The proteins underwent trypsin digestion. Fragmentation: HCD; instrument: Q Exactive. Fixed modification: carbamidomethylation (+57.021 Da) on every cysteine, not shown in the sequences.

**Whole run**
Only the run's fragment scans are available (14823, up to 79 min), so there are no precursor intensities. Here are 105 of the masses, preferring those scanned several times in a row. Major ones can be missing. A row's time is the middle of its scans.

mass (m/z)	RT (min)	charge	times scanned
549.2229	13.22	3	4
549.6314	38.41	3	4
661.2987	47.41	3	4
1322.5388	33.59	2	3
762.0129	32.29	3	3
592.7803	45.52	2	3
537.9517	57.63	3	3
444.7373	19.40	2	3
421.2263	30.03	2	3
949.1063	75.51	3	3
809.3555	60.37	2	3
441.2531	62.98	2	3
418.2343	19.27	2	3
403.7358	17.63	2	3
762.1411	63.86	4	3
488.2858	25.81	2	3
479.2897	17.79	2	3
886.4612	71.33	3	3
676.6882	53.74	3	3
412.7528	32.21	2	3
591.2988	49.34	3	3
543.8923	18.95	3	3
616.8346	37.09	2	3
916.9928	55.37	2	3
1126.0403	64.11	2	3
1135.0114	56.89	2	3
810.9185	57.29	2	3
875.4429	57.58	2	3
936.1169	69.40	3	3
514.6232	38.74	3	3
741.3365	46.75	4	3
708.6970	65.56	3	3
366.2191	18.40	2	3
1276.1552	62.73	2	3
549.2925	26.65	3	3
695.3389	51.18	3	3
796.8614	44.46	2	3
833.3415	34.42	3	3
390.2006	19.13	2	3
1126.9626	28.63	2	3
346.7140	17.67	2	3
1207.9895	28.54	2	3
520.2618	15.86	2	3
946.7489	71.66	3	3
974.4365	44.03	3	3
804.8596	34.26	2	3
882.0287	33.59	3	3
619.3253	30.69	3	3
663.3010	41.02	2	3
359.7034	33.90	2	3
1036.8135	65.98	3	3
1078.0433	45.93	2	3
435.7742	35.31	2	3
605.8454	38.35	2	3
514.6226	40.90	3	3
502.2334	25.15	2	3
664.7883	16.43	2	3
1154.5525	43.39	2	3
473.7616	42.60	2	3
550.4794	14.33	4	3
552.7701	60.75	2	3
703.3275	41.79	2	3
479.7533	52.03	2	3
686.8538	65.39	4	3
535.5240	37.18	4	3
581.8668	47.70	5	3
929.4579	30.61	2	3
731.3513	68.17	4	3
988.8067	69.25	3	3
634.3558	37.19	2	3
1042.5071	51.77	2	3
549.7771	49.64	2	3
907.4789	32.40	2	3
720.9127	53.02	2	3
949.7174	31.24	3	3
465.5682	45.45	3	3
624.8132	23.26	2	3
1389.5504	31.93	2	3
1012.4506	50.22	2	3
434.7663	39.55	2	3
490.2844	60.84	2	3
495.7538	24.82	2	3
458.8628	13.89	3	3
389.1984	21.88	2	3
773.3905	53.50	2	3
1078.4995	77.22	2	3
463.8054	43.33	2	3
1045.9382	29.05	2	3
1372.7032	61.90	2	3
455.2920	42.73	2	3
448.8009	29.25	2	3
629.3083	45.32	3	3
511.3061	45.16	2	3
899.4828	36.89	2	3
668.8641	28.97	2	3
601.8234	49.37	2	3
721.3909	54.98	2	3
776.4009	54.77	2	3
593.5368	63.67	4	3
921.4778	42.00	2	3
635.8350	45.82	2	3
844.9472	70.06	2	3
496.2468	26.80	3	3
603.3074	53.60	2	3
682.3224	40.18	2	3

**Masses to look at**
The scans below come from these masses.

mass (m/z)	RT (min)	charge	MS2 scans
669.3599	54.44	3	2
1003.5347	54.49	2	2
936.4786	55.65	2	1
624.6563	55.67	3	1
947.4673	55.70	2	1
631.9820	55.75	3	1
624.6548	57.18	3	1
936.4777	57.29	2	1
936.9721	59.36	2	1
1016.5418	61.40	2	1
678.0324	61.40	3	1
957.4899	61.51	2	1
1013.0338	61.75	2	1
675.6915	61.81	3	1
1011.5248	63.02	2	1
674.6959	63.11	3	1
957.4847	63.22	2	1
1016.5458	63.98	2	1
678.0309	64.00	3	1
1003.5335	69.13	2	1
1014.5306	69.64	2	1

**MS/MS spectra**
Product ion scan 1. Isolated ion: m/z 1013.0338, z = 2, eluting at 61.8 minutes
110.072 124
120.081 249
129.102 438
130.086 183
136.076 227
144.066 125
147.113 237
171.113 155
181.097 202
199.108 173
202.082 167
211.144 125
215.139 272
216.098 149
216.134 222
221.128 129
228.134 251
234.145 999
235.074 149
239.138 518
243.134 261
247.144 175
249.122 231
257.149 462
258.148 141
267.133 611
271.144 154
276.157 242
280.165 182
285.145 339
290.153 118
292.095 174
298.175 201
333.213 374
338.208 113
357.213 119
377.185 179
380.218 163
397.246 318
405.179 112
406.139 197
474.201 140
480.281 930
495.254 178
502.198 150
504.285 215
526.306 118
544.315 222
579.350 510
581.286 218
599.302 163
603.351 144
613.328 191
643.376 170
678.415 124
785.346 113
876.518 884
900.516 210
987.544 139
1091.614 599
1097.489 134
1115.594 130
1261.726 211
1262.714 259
Annotated peaks: y1 147.113; y2 234.145; y3 333.213; y4 480.281; y5 579.350; y6 678.415; y8 876.518; y10 1091.614; b2 243.134; y1-H2O 129.102; y1-NH3 130.086; y2-H2O 216.134; y9-NH3 987.544; b3-H2O 338.208; a2 215.139; int PTV-H2O 280.165; int PTV 298.175; int PTVV 397.246; int PTVVF 544.315; int PTVVFV 643.376; imm F 120.081
First choice: ELLNSM(ox)NISQPTVVFVSK with an M+3 precursor - 80%; else ELLN(deam)SM(ox)NISQPTVVFVSK with an M+2 precursor - 10%; else ELLNSM(ox)N(deam)ISQPTVVFVSK with an M+2 precursor - 10%
Deamidation and a 13C precursor both add about 1 Da.

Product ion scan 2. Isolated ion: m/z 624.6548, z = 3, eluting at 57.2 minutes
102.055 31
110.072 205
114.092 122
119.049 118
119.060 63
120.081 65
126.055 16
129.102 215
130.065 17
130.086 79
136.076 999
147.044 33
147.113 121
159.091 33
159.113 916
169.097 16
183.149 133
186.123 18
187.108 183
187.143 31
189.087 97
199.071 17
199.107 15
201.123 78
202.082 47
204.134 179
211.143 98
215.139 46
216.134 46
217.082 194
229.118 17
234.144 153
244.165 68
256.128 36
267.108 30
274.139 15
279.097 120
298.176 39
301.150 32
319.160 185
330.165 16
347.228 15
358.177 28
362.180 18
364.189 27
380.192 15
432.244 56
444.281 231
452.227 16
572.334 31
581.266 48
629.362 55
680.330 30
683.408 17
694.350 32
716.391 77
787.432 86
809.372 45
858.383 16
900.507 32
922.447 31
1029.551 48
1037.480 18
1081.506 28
Annotated peaks: y1 147.113; y2 234.144; y3 347.228; y4 444.281; y6 572.334; y7 629.362; y8 716.391; y9 787.432; y10 900.507; y11 1029.551; b2 279.097; y1-H2O 129.102; y1-NH3 130.086; y2-H2O 216.134; a3 364.189; int SGG 202.082; int PLS 298.176; int LHE-H2O 362.180; int LHE 380.192; int SNLH 452.227; imm E 102.055; imm H 110.072; imm Y 136.076
First choice: YDLSNLHEIASGGAPLSK - 99%

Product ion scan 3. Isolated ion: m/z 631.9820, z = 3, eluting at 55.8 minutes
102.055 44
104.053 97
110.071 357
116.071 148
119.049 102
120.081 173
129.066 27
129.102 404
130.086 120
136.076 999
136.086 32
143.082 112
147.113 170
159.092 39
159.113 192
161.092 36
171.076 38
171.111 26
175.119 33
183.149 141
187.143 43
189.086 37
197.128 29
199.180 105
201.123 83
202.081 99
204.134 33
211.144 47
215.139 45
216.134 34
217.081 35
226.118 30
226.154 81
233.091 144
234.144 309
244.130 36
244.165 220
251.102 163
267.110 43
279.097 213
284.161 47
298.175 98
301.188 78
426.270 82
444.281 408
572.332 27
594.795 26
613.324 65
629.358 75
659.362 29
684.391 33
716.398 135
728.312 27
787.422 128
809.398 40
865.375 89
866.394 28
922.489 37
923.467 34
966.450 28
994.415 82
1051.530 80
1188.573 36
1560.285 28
Against scan 2, this peptide measures about 21.98 Da heavier. Recurring here: that scan's b2, y1, y2, y4, y6, y7, y8 and y9. Moved by the same mass: scan 2's y11 to 1051.530.
Annotated peaks: y1 147.113; y2 234.144; y4 444.281; y6 572.332; y7 629.358; y8 716.398; y9 787.422; y11 1051.530; y12 1188.573; y12++ 594.795; b2 279.097; b8 994.415; y1-H2O 129.102; y1-NH3 130.086; y2-H2O 216.134; y4-H2O 426.270; a2 251.102; int GA 129.066; int PL-CO 183.149; int LS 201.123; int SN 202.081; int PL 211.144; int GAP 226.118; int PLS 298.175; imm H 110.071; imm Y 136.076
First choice: YDLSNLHEIASGGAPLSK plus a sodium ion in place of a proton (+21.982 Da), site not determined - 90%

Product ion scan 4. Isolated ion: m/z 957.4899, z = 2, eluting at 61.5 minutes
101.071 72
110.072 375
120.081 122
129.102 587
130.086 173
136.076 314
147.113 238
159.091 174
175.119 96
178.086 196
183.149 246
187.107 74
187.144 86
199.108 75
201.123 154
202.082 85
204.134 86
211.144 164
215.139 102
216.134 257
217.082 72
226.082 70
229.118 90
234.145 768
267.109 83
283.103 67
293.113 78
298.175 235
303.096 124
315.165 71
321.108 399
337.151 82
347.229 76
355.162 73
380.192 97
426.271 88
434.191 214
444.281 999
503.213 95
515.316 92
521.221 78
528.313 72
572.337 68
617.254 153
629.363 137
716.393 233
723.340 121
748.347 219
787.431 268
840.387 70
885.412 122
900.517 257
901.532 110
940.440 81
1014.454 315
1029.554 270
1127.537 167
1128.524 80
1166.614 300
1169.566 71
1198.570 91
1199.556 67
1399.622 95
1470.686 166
Relative to scan 2, this peptide measures about 42.02 Da heavier. Shared peaks include that scan's y3, y4, y6, y7, y8, y9, y10 and y11.
Annotated peaks: y1 147.113; y2 234.145; y3 347.229; y4 444.281; y5 515.316; y6 572.337; y7 629.363; y8 716.393; y9 787.431; y10 900.517; y11 1029.554; y12 1166.614; b2 321.108; b3 434.191; b4 521.221; b6 748.347; b7 885.412; b8 1014.454; b9 1127.537; b10 1198.570; b14 1470.686; y1-H2O 129.102; y1-NH3 130.086; y2-H2O 216.134; y4-H2O 426.271; b2-H2O 303.096; b4-H2O 503.213; b5-H2O 617.254; a1 178.086; a2 293.113; int PL-CO 183.149; int LS 201.123; int SN 202.082; int PL 211.144; int DL 229.118; int HE 267.109; int PLS 298.175; int LSN 315.165; int LHE 380.192; imm H 110.072; imm Y 136.076
First choice: (ac)-YDLSNLHEIASGGAPLSK - 90%

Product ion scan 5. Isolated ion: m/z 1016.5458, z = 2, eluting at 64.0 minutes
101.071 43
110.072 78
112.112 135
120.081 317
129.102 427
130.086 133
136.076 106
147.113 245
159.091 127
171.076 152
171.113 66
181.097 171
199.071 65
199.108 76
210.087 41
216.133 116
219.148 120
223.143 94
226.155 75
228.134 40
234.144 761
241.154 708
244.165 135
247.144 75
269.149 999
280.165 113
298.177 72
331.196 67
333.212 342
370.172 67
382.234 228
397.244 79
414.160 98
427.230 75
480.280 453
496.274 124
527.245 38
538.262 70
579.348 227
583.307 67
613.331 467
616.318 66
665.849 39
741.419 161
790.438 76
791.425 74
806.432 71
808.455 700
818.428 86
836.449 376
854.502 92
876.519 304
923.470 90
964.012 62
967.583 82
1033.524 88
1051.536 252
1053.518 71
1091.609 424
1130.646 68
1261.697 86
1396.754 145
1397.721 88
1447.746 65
Annotated peaks: y1 147.113; y2 234.144; y3 333.212; y4 480.280; y5 579.348; y8 876.519; y10 1091.609; b2 269.149; b3 382.234; b4 496.274; b5 583.307; y1-H2O 129.102; y1-NH3 130.086; y2-H2O 216.133; b8-H2O 923.470; a2 241.154; int PT-CO 171.113; int PT-H2O 181.097; int PT 199.108; int VF-CO 219.148; int LN 228.134; int VF 247.144; int PTV-H2O 280.165; int PTV 298.177; int PTVV 397.244; imm Q 101.071; imm F 120.081
First choice: (+26)-ELLNSMNISQPTVVFVSK - 90%

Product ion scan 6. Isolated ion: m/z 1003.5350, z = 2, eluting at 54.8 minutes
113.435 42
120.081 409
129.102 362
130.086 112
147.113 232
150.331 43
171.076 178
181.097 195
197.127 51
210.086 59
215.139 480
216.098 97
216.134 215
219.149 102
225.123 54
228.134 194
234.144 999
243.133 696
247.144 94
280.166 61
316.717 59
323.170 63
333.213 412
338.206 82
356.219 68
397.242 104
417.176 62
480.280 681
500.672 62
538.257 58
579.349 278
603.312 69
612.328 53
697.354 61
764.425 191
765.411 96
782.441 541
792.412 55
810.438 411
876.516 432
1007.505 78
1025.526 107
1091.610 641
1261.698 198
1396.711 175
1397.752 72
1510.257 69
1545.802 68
Against scan 5, the neutral mass is about 26.02 Da lighter. Recurring here: that scan's y1, y2, y3, y4, y5, y8 and y10. Moved by the same mass: scan 5's b2 to 243.133, b3 to 356.219.
Annotated peaks: y1 147.113; y2 234.144; y3 333.213; y4 480.280; y5 579.349; y8 876.516; y10 1091.610; b2 243.133; b3 356.219; y1-H2O 129.102; y1-NH3 130.086; y2-H2O 216.134; b2-H2O 225.123; b3-H2O 338.206; a2 215.139; int SQ 216.098; int VF-CO 219.149; int LN 228.134; int VF 247.144; int PTVV 397.242; imm F 120.081
First choice: ELLNSMNISQPTVVFVSK - 99%

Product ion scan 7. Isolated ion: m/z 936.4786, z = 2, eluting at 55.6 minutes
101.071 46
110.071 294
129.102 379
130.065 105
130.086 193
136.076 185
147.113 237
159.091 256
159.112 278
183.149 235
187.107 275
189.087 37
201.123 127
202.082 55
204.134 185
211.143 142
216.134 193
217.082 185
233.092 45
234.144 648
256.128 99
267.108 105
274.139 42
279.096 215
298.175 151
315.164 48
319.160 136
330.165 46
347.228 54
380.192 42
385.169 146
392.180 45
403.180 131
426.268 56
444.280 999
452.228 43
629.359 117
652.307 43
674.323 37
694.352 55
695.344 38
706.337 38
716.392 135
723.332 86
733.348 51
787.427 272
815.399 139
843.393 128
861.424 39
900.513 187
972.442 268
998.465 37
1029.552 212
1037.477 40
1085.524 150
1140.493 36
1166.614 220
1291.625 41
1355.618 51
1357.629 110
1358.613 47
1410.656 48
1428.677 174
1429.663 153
The same neutral mass as scan 2, at another charge, but 2 min earlier. Shared peaks include that scan's y2, y3, y4, y7, y8, y9, y10 and y11.
Annotated peaks: y1 147.113; y2 234.144; y3 347.228; y4 444.280; y7 629.359; y8 716.392; y9 787.427; y10 900.513; y11 1029.552; y12 1166.614; b2 279.096; b3 392.180; b6 706.337; b7 843.393; b8 972.442; b9 1085.524; b13 1357.629; b14 1428.677; y1-H2O 129.102; y1-NH3 130.086; y2-H2O 216.134; y4-H2O 426.268; b14-H2O 1410.656; a7 815.399; int PL-CO 183.149; int LS 201.123; int SN 202.082; int PL 211.143; int HE 267.108; int PLS 298.175; int LSN 315.164; int LHE 380.192; imm H 110.071; imm Y 136.076
First choice: YDLSNLHEIASGGAPLSK - 99%

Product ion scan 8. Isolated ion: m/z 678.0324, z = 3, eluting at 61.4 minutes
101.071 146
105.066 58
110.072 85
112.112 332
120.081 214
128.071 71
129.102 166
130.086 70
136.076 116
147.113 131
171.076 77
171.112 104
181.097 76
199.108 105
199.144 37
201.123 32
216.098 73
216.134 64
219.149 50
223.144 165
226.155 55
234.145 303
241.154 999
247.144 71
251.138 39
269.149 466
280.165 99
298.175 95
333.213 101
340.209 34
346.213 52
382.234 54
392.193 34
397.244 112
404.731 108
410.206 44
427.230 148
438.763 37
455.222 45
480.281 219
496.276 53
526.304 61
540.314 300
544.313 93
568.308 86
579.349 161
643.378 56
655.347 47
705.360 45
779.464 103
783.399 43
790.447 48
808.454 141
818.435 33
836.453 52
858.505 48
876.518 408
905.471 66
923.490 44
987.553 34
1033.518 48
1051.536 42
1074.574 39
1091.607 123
Same neutral mass as scan 5, in a different charge state, but 3 min earlier. The peaks in common include scan 5's b4, y1, y2, y3, y4, y5, y8 and y10.
Annotated peaks: y1 147.113; y2 234.145; y3 333.213; y4 480.281; y5 579.349; y7 779.464; y8 876.518; y8++ 438.763; y10 1091.607; b2 269.149; b3 382.234; b4 496.276; y1-H2O 129.102; y1-NH3 130.086; y2-H2O 216.134; y8-H2O 858.505; y9-NH3 987.553; y10-NH3 1074.574; b2-H2O 251.138; a1 128.071; a2 241.154; int PT-CO 171.112; int PT-H2O 181.097; int PT 199.108; int VV 199.144; int IS 201.123; int SQ 216.098; int VF-CO 219.149; int VF 247.144; int PTV-H2O 280.165; int PTV 298.175; int VVF 346.213; int PTVV 397.244; int PTVVF 544.313; int PTVVFV 643.378; imm Q 101.071; imm F 120.081
First choice: (+26)-ELLNSMNISQPTVVFVSK - 90%

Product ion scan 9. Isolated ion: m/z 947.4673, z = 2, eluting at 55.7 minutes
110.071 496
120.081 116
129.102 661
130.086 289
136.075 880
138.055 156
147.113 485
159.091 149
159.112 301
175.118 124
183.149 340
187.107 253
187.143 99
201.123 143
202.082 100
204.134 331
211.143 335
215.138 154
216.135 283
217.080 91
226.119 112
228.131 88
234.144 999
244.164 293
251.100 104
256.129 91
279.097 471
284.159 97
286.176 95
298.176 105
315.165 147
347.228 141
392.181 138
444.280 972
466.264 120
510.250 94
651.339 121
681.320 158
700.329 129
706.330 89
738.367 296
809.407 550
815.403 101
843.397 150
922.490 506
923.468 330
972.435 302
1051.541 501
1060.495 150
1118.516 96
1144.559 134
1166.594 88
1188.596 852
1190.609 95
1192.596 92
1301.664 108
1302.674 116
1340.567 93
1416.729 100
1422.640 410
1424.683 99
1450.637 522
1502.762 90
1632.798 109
Same neutral mass and time as scan 3, whose b2, y2, y4, y11 and y12 are here too. So this is probably the same peptide, although on its own this scan gives no match.
Annotated peaks: no ion series assigned
First choice: unidentified

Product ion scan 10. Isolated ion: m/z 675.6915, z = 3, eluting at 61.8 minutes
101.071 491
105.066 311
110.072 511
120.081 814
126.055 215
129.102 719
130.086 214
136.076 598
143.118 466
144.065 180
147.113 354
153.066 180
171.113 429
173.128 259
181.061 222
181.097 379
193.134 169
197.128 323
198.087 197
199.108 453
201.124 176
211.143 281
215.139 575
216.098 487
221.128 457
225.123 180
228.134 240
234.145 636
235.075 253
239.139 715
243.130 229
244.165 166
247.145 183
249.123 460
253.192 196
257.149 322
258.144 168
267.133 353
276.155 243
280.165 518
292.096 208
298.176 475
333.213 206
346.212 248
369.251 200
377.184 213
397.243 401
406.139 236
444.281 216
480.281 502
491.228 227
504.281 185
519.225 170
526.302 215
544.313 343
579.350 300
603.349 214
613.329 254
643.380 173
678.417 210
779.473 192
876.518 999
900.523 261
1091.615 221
Annotated peaks: y1 147.113; y2 234.145; y3 333.213; y4 480.281; y5 579.350; y6 678.417; y7 779.473; y8 876.518; y10 1091.615; y1-H2O 129.102; y1-NH3 130.086; b2-H2O 225.123; a2 215.139; int PTV-H2O 280.165; int PTV 298.176; int VVF 346.212; int PTVV 397.243; int PTVVF 544.313; int PTVVFV 643.380; imm Q 101.071; imm F 120.081
First choice: ELLNSM(ox)NISQPTVVFVSK with an M+3 precursor - 85%; else ELLN(deam)SM(ox)NISQPTVVFVSK with an M+2 precursor - 10%; else ELLNSM(ox)N(deam)ISQPTVVFVSK with an M+2 precursor - 5%
Deamidation and a 13C precursor both add about 1 Da.

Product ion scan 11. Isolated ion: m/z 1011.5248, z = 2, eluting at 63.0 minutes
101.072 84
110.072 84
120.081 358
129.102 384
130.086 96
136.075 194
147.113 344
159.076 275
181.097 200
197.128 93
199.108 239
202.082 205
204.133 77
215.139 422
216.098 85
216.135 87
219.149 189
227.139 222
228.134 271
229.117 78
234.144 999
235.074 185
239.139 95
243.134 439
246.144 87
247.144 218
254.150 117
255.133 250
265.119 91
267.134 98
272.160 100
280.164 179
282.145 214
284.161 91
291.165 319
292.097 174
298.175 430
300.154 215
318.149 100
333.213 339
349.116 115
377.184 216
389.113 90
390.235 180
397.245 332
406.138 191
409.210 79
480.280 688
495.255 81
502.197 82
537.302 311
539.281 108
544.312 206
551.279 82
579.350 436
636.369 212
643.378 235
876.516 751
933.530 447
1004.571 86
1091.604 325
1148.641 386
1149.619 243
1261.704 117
Relative to scan 6, the neutral mass is about 15.98 Da heavier. Recurring here: that scan's b2, y1, y2, y3, y4, y5, y8 and y10.
Annotated peaks: y1 147.113; y2 234.144; y3 333.213; y4 480.280; y5 579.350; y8 876.516; y9 1004.571; y10 1091.604; b2 243.134; y1-H2O 129.102; y1-NH3 130.086; y2-H2O 216.135; y10-H2O++ 537.302; b5-H2O 539.281; a2 215.139; int PTV-H2O 280.164; int PTV 298.175; int NSM(ox) 349.116; int PTVV 397.245; int PTVVF 544.312; int PTVVFV 643.378; imm Q 101.072; imm F 120.081
First choice: ELLNSM(ox)NISQPTVVFVSK - 90%

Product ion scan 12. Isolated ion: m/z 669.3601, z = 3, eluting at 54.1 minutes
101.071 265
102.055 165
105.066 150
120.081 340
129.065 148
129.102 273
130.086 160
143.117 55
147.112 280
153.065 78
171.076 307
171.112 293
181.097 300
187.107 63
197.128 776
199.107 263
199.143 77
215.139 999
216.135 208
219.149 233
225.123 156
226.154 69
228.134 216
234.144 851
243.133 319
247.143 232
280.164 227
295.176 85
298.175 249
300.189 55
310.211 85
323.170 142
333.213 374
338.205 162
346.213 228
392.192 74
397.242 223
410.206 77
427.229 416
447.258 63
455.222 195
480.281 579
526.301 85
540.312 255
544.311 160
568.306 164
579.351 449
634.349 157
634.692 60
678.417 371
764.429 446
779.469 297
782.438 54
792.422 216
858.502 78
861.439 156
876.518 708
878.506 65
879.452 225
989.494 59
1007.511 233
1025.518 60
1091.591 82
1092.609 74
Same neutral mass as scan 6, in a different charge state. The peaks in common include scan 6's b2, y1, y2, y3, y4, y5 and y8.
Annotated peaks: y1 147.112; y2 234.144; y3 333.213; y4 480.281; y5 579.351; y6 678.417; y7 779.469; y8 876.518; b2 243.133; y1-H2O 129.102; y1-NH3 130.086; y2-H2O 216.135; y8-H2O 858.502; b2-H2O 225.123; b3-H2O 338.205; a1 102.055; a2 215.139; int PT-CO 171.112; int PT-H2O 181.097; int VS 187.107; int PT 199.107; int VV 199.143; int VF-CO 219.149; int LN 228.134; int VF 247.143; int PTV-H2O 280.164; int PTV 298.175; int TVV 300.189; int VVF 346.213; int PTVV 397.242; int TVVF 447.258; int PTVVF 544.311; imm Q 101.071; imm F 120.081
First choice: ELLNSMNISQPTVVFVSK - 99%

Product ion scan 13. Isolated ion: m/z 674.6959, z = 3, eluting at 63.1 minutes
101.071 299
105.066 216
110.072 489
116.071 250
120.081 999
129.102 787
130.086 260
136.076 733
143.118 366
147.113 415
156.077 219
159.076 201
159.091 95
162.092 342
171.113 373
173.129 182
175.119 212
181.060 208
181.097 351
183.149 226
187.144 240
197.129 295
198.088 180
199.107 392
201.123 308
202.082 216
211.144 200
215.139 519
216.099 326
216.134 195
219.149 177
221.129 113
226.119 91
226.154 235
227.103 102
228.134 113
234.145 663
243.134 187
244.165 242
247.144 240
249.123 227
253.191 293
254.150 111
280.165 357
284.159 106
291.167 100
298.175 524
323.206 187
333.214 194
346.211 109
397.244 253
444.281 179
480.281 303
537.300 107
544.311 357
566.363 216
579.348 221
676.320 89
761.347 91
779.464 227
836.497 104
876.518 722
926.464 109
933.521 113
Same neutral mass as scan 11, in a different charge state and at about the same time. Shared peaks include that scan's b2, y1, y2, y3, y4, y5 and y8.
Annotated peaks: y1 147.113; y2 234.145; y3 333.214; y4 480.281; y5 579.348; y7 779.464; y8 876.518; b2 243.134; y1-H2O 129.102; y1-NH3 130.086; y2-H2O 216.134; y10-H2O++ 537.300; a2 215.139; int PTV-H2O 280.165; int PTV 298.175; int VVF 346.211; int PTVV 397.244; int PTVVF 544.311; imm Q 101.071; imm F 120.081
First choice: ELLNSM(ox)NISQPTVVFVSK - 90%

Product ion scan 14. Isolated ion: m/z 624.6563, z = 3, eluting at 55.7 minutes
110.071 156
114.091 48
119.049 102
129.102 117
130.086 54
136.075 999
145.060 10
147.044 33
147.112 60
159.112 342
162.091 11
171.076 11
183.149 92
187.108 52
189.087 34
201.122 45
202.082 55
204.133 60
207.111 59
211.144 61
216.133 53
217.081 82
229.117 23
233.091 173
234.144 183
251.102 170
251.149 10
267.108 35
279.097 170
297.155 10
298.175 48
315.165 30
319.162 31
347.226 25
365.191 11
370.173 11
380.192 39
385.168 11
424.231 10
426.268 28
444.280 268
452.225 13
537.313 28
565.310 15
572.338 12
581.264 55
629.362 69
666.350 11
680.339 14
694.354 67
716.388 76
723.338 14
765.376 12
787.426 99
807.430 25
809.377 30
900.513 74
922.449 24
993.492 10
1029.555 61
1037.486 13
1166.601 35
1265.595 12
Same neutral mass as scan 7, at another charge and at about the same time. Shared peaks include that scan's y3, y4, y7, y8, y9, y10, y11 and y12.
Annotated peaks: y1 147.112; y2 234.144; y3 347.226; y4 444.280; y6 572.338; y7 629.362; y8 716.388; y9 787.426; y10 900.513; y11 1029.555; y12 1166.601; b2 279.097; y1-H2O 129.102; y1-NH3 130.086; y2-H2O 216.133; y4-H2O 426.268; a2 251.102; int SG 145.060; int PL-CO 183.149; int LS 201.122; int SN 202.082; int PL 211.144; int DL 229.117; int LH 251.149; int HE 267.108; int LSN-H2O 297.155; int PLS 298.175; int LSN 315.165; int NLH 365.191; int LHE 380.192; int SNLH 452.225; imm H 110.071; imm Y 136.075
First choice: YDLSNLHEIASGGAPLSK - 99%

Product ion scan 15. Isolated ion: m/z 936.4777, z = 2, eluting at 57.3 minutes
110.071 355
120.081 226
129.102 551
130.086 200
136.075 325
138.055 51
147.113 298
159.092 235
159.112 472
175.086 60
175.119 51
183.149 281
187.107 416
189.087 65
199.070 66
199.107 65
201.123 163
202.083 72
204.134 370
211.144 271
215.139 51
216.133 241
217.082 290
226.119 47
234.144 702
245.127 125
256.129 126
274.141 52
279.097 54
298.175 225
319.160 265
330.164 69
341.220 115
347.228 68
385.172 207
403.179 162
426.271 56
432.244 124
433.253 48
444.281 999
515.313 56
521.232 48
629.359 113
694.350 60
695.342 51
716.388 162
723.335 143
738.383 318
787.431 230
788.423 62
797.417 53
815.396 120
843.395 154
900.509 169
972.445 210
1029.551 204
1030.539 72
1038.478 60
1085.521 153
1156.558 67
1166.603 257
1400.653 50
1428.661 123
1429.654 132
The same neutral mass as scan 2, in a different charge state and at about the same time. The peaks in common include that scan's y2, y3, y4, y7, y8, y9, y10 and y11.
Annotated peaks: y1 147.113; y2 234.144; y3 347.228; y4 444.281; y5 515.313; y7 629.359; y8 716.388; y9 787.431; y10 900.509; y11 1029.551; y12 1166.603; b2 279.097; b7 843.395; b8 972.445; b9 1085.521; b10 1156.558; b14 1428.661; y1-H2O 129.102; y1-NH3 130.086; y2-H2O 216.133; y4-H2O 426.271; y16-H2O++ 788.423; a7 815.396; int PL-CO 183.149; int LS 201.123; int SN 202.083; int PL 211.144; int GAP 226.119; int PLS 298.175; imm H 110.071; imm Y 136.075; b14 M+1 1429.654
First choice: YDLSNLHEIASGGAPLSK - 99%

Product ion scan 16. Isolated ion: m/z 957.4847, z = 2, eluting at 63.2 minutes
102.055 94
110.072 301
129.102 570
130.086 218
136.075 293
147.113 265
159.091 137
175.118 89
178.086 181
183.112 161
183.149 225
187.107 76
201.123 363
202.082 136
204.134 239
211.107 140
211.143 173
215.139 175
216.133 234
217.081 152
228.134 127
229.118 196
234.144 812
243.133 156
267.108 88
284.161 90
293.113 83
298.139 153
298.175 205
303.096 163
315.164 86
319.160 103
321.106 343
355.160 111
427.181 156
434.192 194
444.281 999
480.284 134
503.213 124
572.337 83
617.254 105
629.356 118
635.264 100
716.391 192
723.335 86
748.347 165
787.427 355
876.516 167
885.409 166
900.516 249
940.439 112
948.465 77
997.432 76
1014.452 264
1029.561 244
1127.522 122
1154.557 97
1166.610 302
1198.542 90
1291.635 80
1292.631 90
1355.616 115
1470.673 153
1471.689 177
Same precursor as scan 4, but 2 min later. Recurring here: that scan's y4, y6, y7, y8, y9, y10, y11 and y12.
Annotated peaks: y1 147.113; y2 234.144; y4 444.281; y6 572.337; y7 629.356; y8 716.391; y9 787.427; y10 900.516; y11 1029.561; y12 1166.610; b2 321.106; b3 434.192; b5 635.264; b6 748.347; b7 885.409; b8 1014.452; b9 1127.522; b14 1470.673; y1-H2O 129.102; y1-NH3 130.086; y2-H2O 216.133; b2-H2O 303.096; b4-H2O 503.213; b5-H2O 617.254; b8-NH3 997.432; a1 178.086; a2 293.113; p-H2O++ 948.465; int LS-H2O 183.112; int PL-CO 183.149; int LS 201.123; int SN 202.082; int PL 211.143; int EI-CO 215.139; int NL 228.134; int DL 229.118; int EI 243.133; int HE 267.108; int PLS 298.175; int LSN 315.164; imm E 102.055; imm H 110.072; imm Y 136.075; b14 M+1 1471.689
First choice: (ac)-YDLSNLHEIASGGAPLSK - 90%

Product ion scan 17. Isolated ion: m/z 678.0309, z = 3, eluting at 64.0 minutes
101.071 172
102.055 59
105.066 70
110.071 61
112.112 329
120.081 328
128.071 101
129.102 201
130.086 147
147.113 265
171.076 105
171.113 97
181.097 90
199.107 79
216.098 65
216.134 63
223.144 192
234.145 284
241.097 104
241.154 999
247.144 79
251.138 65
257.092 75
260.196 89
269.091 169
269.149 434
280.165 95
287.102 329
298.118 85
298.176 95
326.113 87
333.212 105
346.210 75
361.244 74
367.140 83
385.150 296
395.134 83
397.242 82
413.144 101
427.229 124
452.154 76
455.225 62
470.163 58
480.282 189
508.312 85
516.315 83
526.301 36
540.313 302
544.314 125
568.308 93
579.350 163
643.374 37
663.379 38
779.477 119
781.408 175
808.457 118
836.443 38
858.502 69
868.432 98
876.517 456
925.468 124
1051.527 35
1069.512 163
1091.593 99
The same precursor as scan 8, but 3 min later. The peaks in common include scan 8's b2, y1, y2, y3, y4, y5 and y8.
Annotated peaks: y1 147.113; y2 234.145; y3 333.212; y4 480.282; y5 579.350; y8 876.517; b2 269.149; y1-H2O 129.102; y1-NH3 130.086; y2-H2O 216.134; y8-H2O 858.502; b2-H2O 251.138; a1 128.071; a2 241.154; int PT-CO 171.113; int PT-H2O 181.097; int PT 199.107; int SQ 216.098; int VF 247.144; int PTV-H2O 280.165; int PTV 298.176; int VVF 346.210; int PTVV 397.242; int PTVVF 544.314; imm Q 101.071; imm E 102.055; imm F 120.081
First choice: (+26)-ELLNSMNISQPTVVFVSK - 90%

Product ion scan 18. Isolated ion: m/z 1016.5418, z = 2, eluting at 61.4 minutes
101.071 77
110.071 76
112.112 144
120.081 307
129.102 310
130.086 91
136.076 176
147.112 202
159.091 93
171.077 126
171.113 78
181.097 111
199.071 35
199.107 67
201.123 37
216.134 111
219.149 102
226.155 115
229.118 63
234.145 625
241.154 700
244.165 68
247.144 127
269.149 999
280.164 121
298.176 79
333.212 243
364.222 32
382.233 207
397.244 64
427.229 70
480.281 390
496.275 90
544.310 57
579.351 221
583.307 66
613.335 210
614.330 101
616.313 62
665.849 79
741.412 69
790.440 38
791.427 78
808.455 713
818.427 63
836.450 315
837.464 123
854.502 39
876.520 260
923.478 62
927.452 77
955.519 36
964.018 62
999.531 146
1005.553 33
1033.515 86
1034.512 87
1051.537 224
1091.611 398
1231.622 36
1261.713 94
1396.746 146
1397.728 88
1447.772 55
Same neutral mass as scan 17, at another charge, but 3 min earlier. Shared peaks include that scan's b2, y1, y2, y3, y4, y5 and y8.
Annotated peaks: y1 147.112; y2 234.145; y3 333.212; y4 480.281; y5 579.351; y8 876.520; y10 1091.611; b2 269.149; b3 382.233; b4 496.275; b5 583.307; y1-H2O 129.102; y1-NH3 130.086; y2-H2O 216.134; b3-H2O 364.222; a2 241.154; int PT-CO 171.113; int PT-H2O 181.097; int PT 199.107; int IS 201.123; int VF-CO 219.149; int VF 247.144; int PTV-H2O 280.164; int PTV 298.176; int PTVV 397.244; int PTVVF 544.310; imm Q 101.071; imm F 120.081
First choice: (+26)-ELLNSMNISQPTVVFVSK - 90%

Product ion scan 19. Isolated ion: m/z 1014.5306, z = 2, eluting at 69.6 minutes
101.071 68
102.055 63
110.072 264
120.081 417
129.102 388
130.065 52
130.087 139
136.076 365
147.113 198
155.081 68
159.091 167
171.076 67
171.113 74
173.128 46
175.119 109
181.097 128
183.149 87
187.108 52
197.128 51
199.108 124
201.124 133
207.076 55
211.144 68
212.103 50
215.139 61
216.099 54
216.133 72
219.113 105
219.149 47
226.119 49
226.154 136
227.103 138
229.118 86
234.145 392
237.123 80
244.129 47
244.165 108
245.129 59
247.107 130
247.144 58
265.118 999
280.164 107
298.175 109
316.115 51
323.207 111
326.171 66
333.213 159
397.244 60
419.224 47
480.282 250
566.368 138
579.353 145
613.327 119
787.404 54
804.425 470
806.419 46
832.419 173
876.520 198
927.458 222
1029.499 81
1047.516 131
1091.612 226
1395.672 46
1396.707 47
Annotated peaks: y1 147.113; y2 234.145; y3 333.213; y4 480.282; y5 579.353; y8 876.520; y10 1091.612; b2 265.118; y1-H2O 129.102; y1-NH3 130.087; y2-H2O 216.133; b2-H2O 247.107; a2 237.123; int PTV-H2O 280.164; int PTV 298.175; int PTVV 397.244; imm Q 101.071; imm F 120.081
First choice: ELLNSMNISQPTVVFVSK + a sodium ion in place of a proton (+21.982 Da) (site open) - 40%

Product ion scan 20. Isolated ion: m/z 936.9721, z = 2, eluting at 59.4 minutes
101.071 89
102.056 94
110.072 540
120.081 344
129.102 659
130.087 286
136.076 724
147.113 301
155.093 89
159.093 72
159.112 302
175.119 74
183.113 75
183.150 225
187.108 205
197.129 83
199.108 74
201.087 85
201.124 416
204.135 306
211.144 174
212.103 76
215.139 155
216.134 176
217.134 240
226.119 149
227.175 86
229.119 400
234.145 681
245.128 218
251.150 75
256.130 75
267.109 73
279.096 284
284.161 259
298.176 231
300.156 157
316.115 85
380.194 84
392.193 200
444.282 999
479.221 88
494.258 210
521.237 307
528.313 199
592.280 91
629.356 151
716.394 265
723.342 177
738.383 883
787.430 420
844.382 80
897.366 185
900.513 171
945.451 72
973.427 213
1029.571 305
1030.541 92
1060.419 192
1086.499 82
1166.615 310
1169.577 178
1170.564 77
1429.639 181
Against scan 14, the neutral mass is about 0.98 Da heavier. Shared peaks include scan 14's y2, y4, y7, y8, y9, y10, y11 and y12.
Annotated peaks: y1 147.113; y2 234.145; y4 444.282; y7 629.356; y8 716.394; y9 787.430; y10 900.513; y11 1029.571; y12 1166.615; b2 279.096; b7 844.382; b8 973.427; b9 1086.499; b14 1429.639; y1-H2O 129.102; y1-NH3 130.087; y2-H2O 216.134; int LS-H2O 183.113; int PL-CO 183.150; int LS 201.124; int PL 211.144; int GAP 226.119; int DL 229.119; int LH 251.150; int HE 267.109; int PLS 298.176; int LHE 380.194; imm E 102.056; imm H 110.072; imm Y 136.076
First choice: YDLSN(deam)LHEIASGGAPLSK - 95%

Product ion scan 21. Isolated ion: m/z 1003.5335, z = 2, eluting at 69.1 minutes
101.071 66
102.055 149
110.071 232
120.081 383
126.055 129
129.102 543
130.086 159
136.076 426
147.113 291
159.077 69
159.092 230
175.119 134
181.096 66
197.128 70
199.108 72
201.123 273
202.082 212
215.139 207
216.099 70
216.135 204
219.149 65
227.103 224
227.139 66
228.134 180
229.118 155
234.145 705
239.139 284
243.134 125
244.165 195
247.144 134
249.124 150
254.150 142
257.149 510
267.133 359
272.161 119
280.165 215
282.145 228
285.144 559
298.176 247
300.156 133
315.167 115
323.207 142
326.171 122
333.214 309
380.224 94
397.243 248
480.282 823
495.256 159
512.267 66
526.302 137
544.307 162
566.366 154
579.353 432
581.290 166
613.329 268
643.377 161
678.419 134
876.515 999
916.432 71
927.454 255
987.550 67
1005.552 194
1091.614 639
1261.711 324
The same precursor as scan 6, but 14 min later. Recurring here: that scan's b2, y1, y2, y3, y4, y5, y8 and y10.
Annotated peaks: y1 147.113; y2 234.145; y3 333.214; y4 480.282; y5 579.353; y6 678.419; y8 876.515; y10 1091.614; b2 243.134; y1-H2O 129.102; y1-NH3 130.086; y2-H2O 216.135; y9-NH3 987.550; a1 102.055; a2 215.139; int PTV-H2O 280.165; int PTV 298.176; int LNS 315.167; int PTVV 397.243; int PTVVFV 643.377; imm Q 101.071; imm F 120.081
First choice: ELLNSMNISQPTVVFVSK - 99%

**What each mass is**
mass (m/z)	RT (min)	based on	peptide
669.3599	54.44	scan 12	ELLNSMNISQPTVVFVSK
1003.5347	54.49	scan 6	ELLNSMNISQPTVVFVSK
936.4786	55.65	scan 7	YDLSNLHEIASGGAPLSK
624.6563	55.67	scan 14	YDLSNLHEIASGGAPLSK
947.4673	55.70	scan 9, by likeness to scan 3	YDLSNLHEIASGGAPLSK, carrying a sodium ion in place of a proton (+21.982 Da) at an undetermined site
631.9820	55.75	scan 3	YDLSNLHEIASGGAPLSK, carrying a sodium ion in place of a proton (+21.982 Da) at an undetermined site
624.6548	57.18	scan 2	YDLSNLHEIASGGAPLSK
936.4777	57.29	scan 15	YDLSNLHEIASGGAPLSK
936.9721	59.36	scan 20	YDLSN(deam)LHEIASGGAPLSK
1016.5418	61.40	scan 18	(+26)-ELLNSMNISQPTVVFVSK
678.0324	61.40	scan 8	(+26)-ELLNSMNISQPTVVFVSK
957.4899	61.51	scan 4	(ac)-YDLSNLHEIASGGAPLSK
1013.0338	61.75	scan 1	ELLNSM(ox)NISQPTVVFVSK with an M+3 precursor (uncertain)
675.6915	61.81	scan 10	ELLNSM(ox)NISQPTVVFVSK with an M+3 precursor
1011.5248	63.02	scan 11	ELLNSM(ox)NISQPTVVFVSK
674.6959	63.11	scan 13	ELLNSM(ox)NISQPTVVFVSK
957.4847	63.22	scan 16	(ac)-YDLSNLHEIASGGAPLSK
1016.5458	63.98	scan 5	(+26)-ELLNSMNISQPTVVFVSK
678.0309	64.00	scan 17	(+26)-ELLNSMNISQPTVVFVSK
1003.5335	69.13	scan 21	ELLNSMNISQPTVVFVSK
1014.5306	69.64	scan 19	ELLNSMNISQPTVVFVSK plus a sodium ion in place of a proton (+21.982 Da), site not determined (only a guess)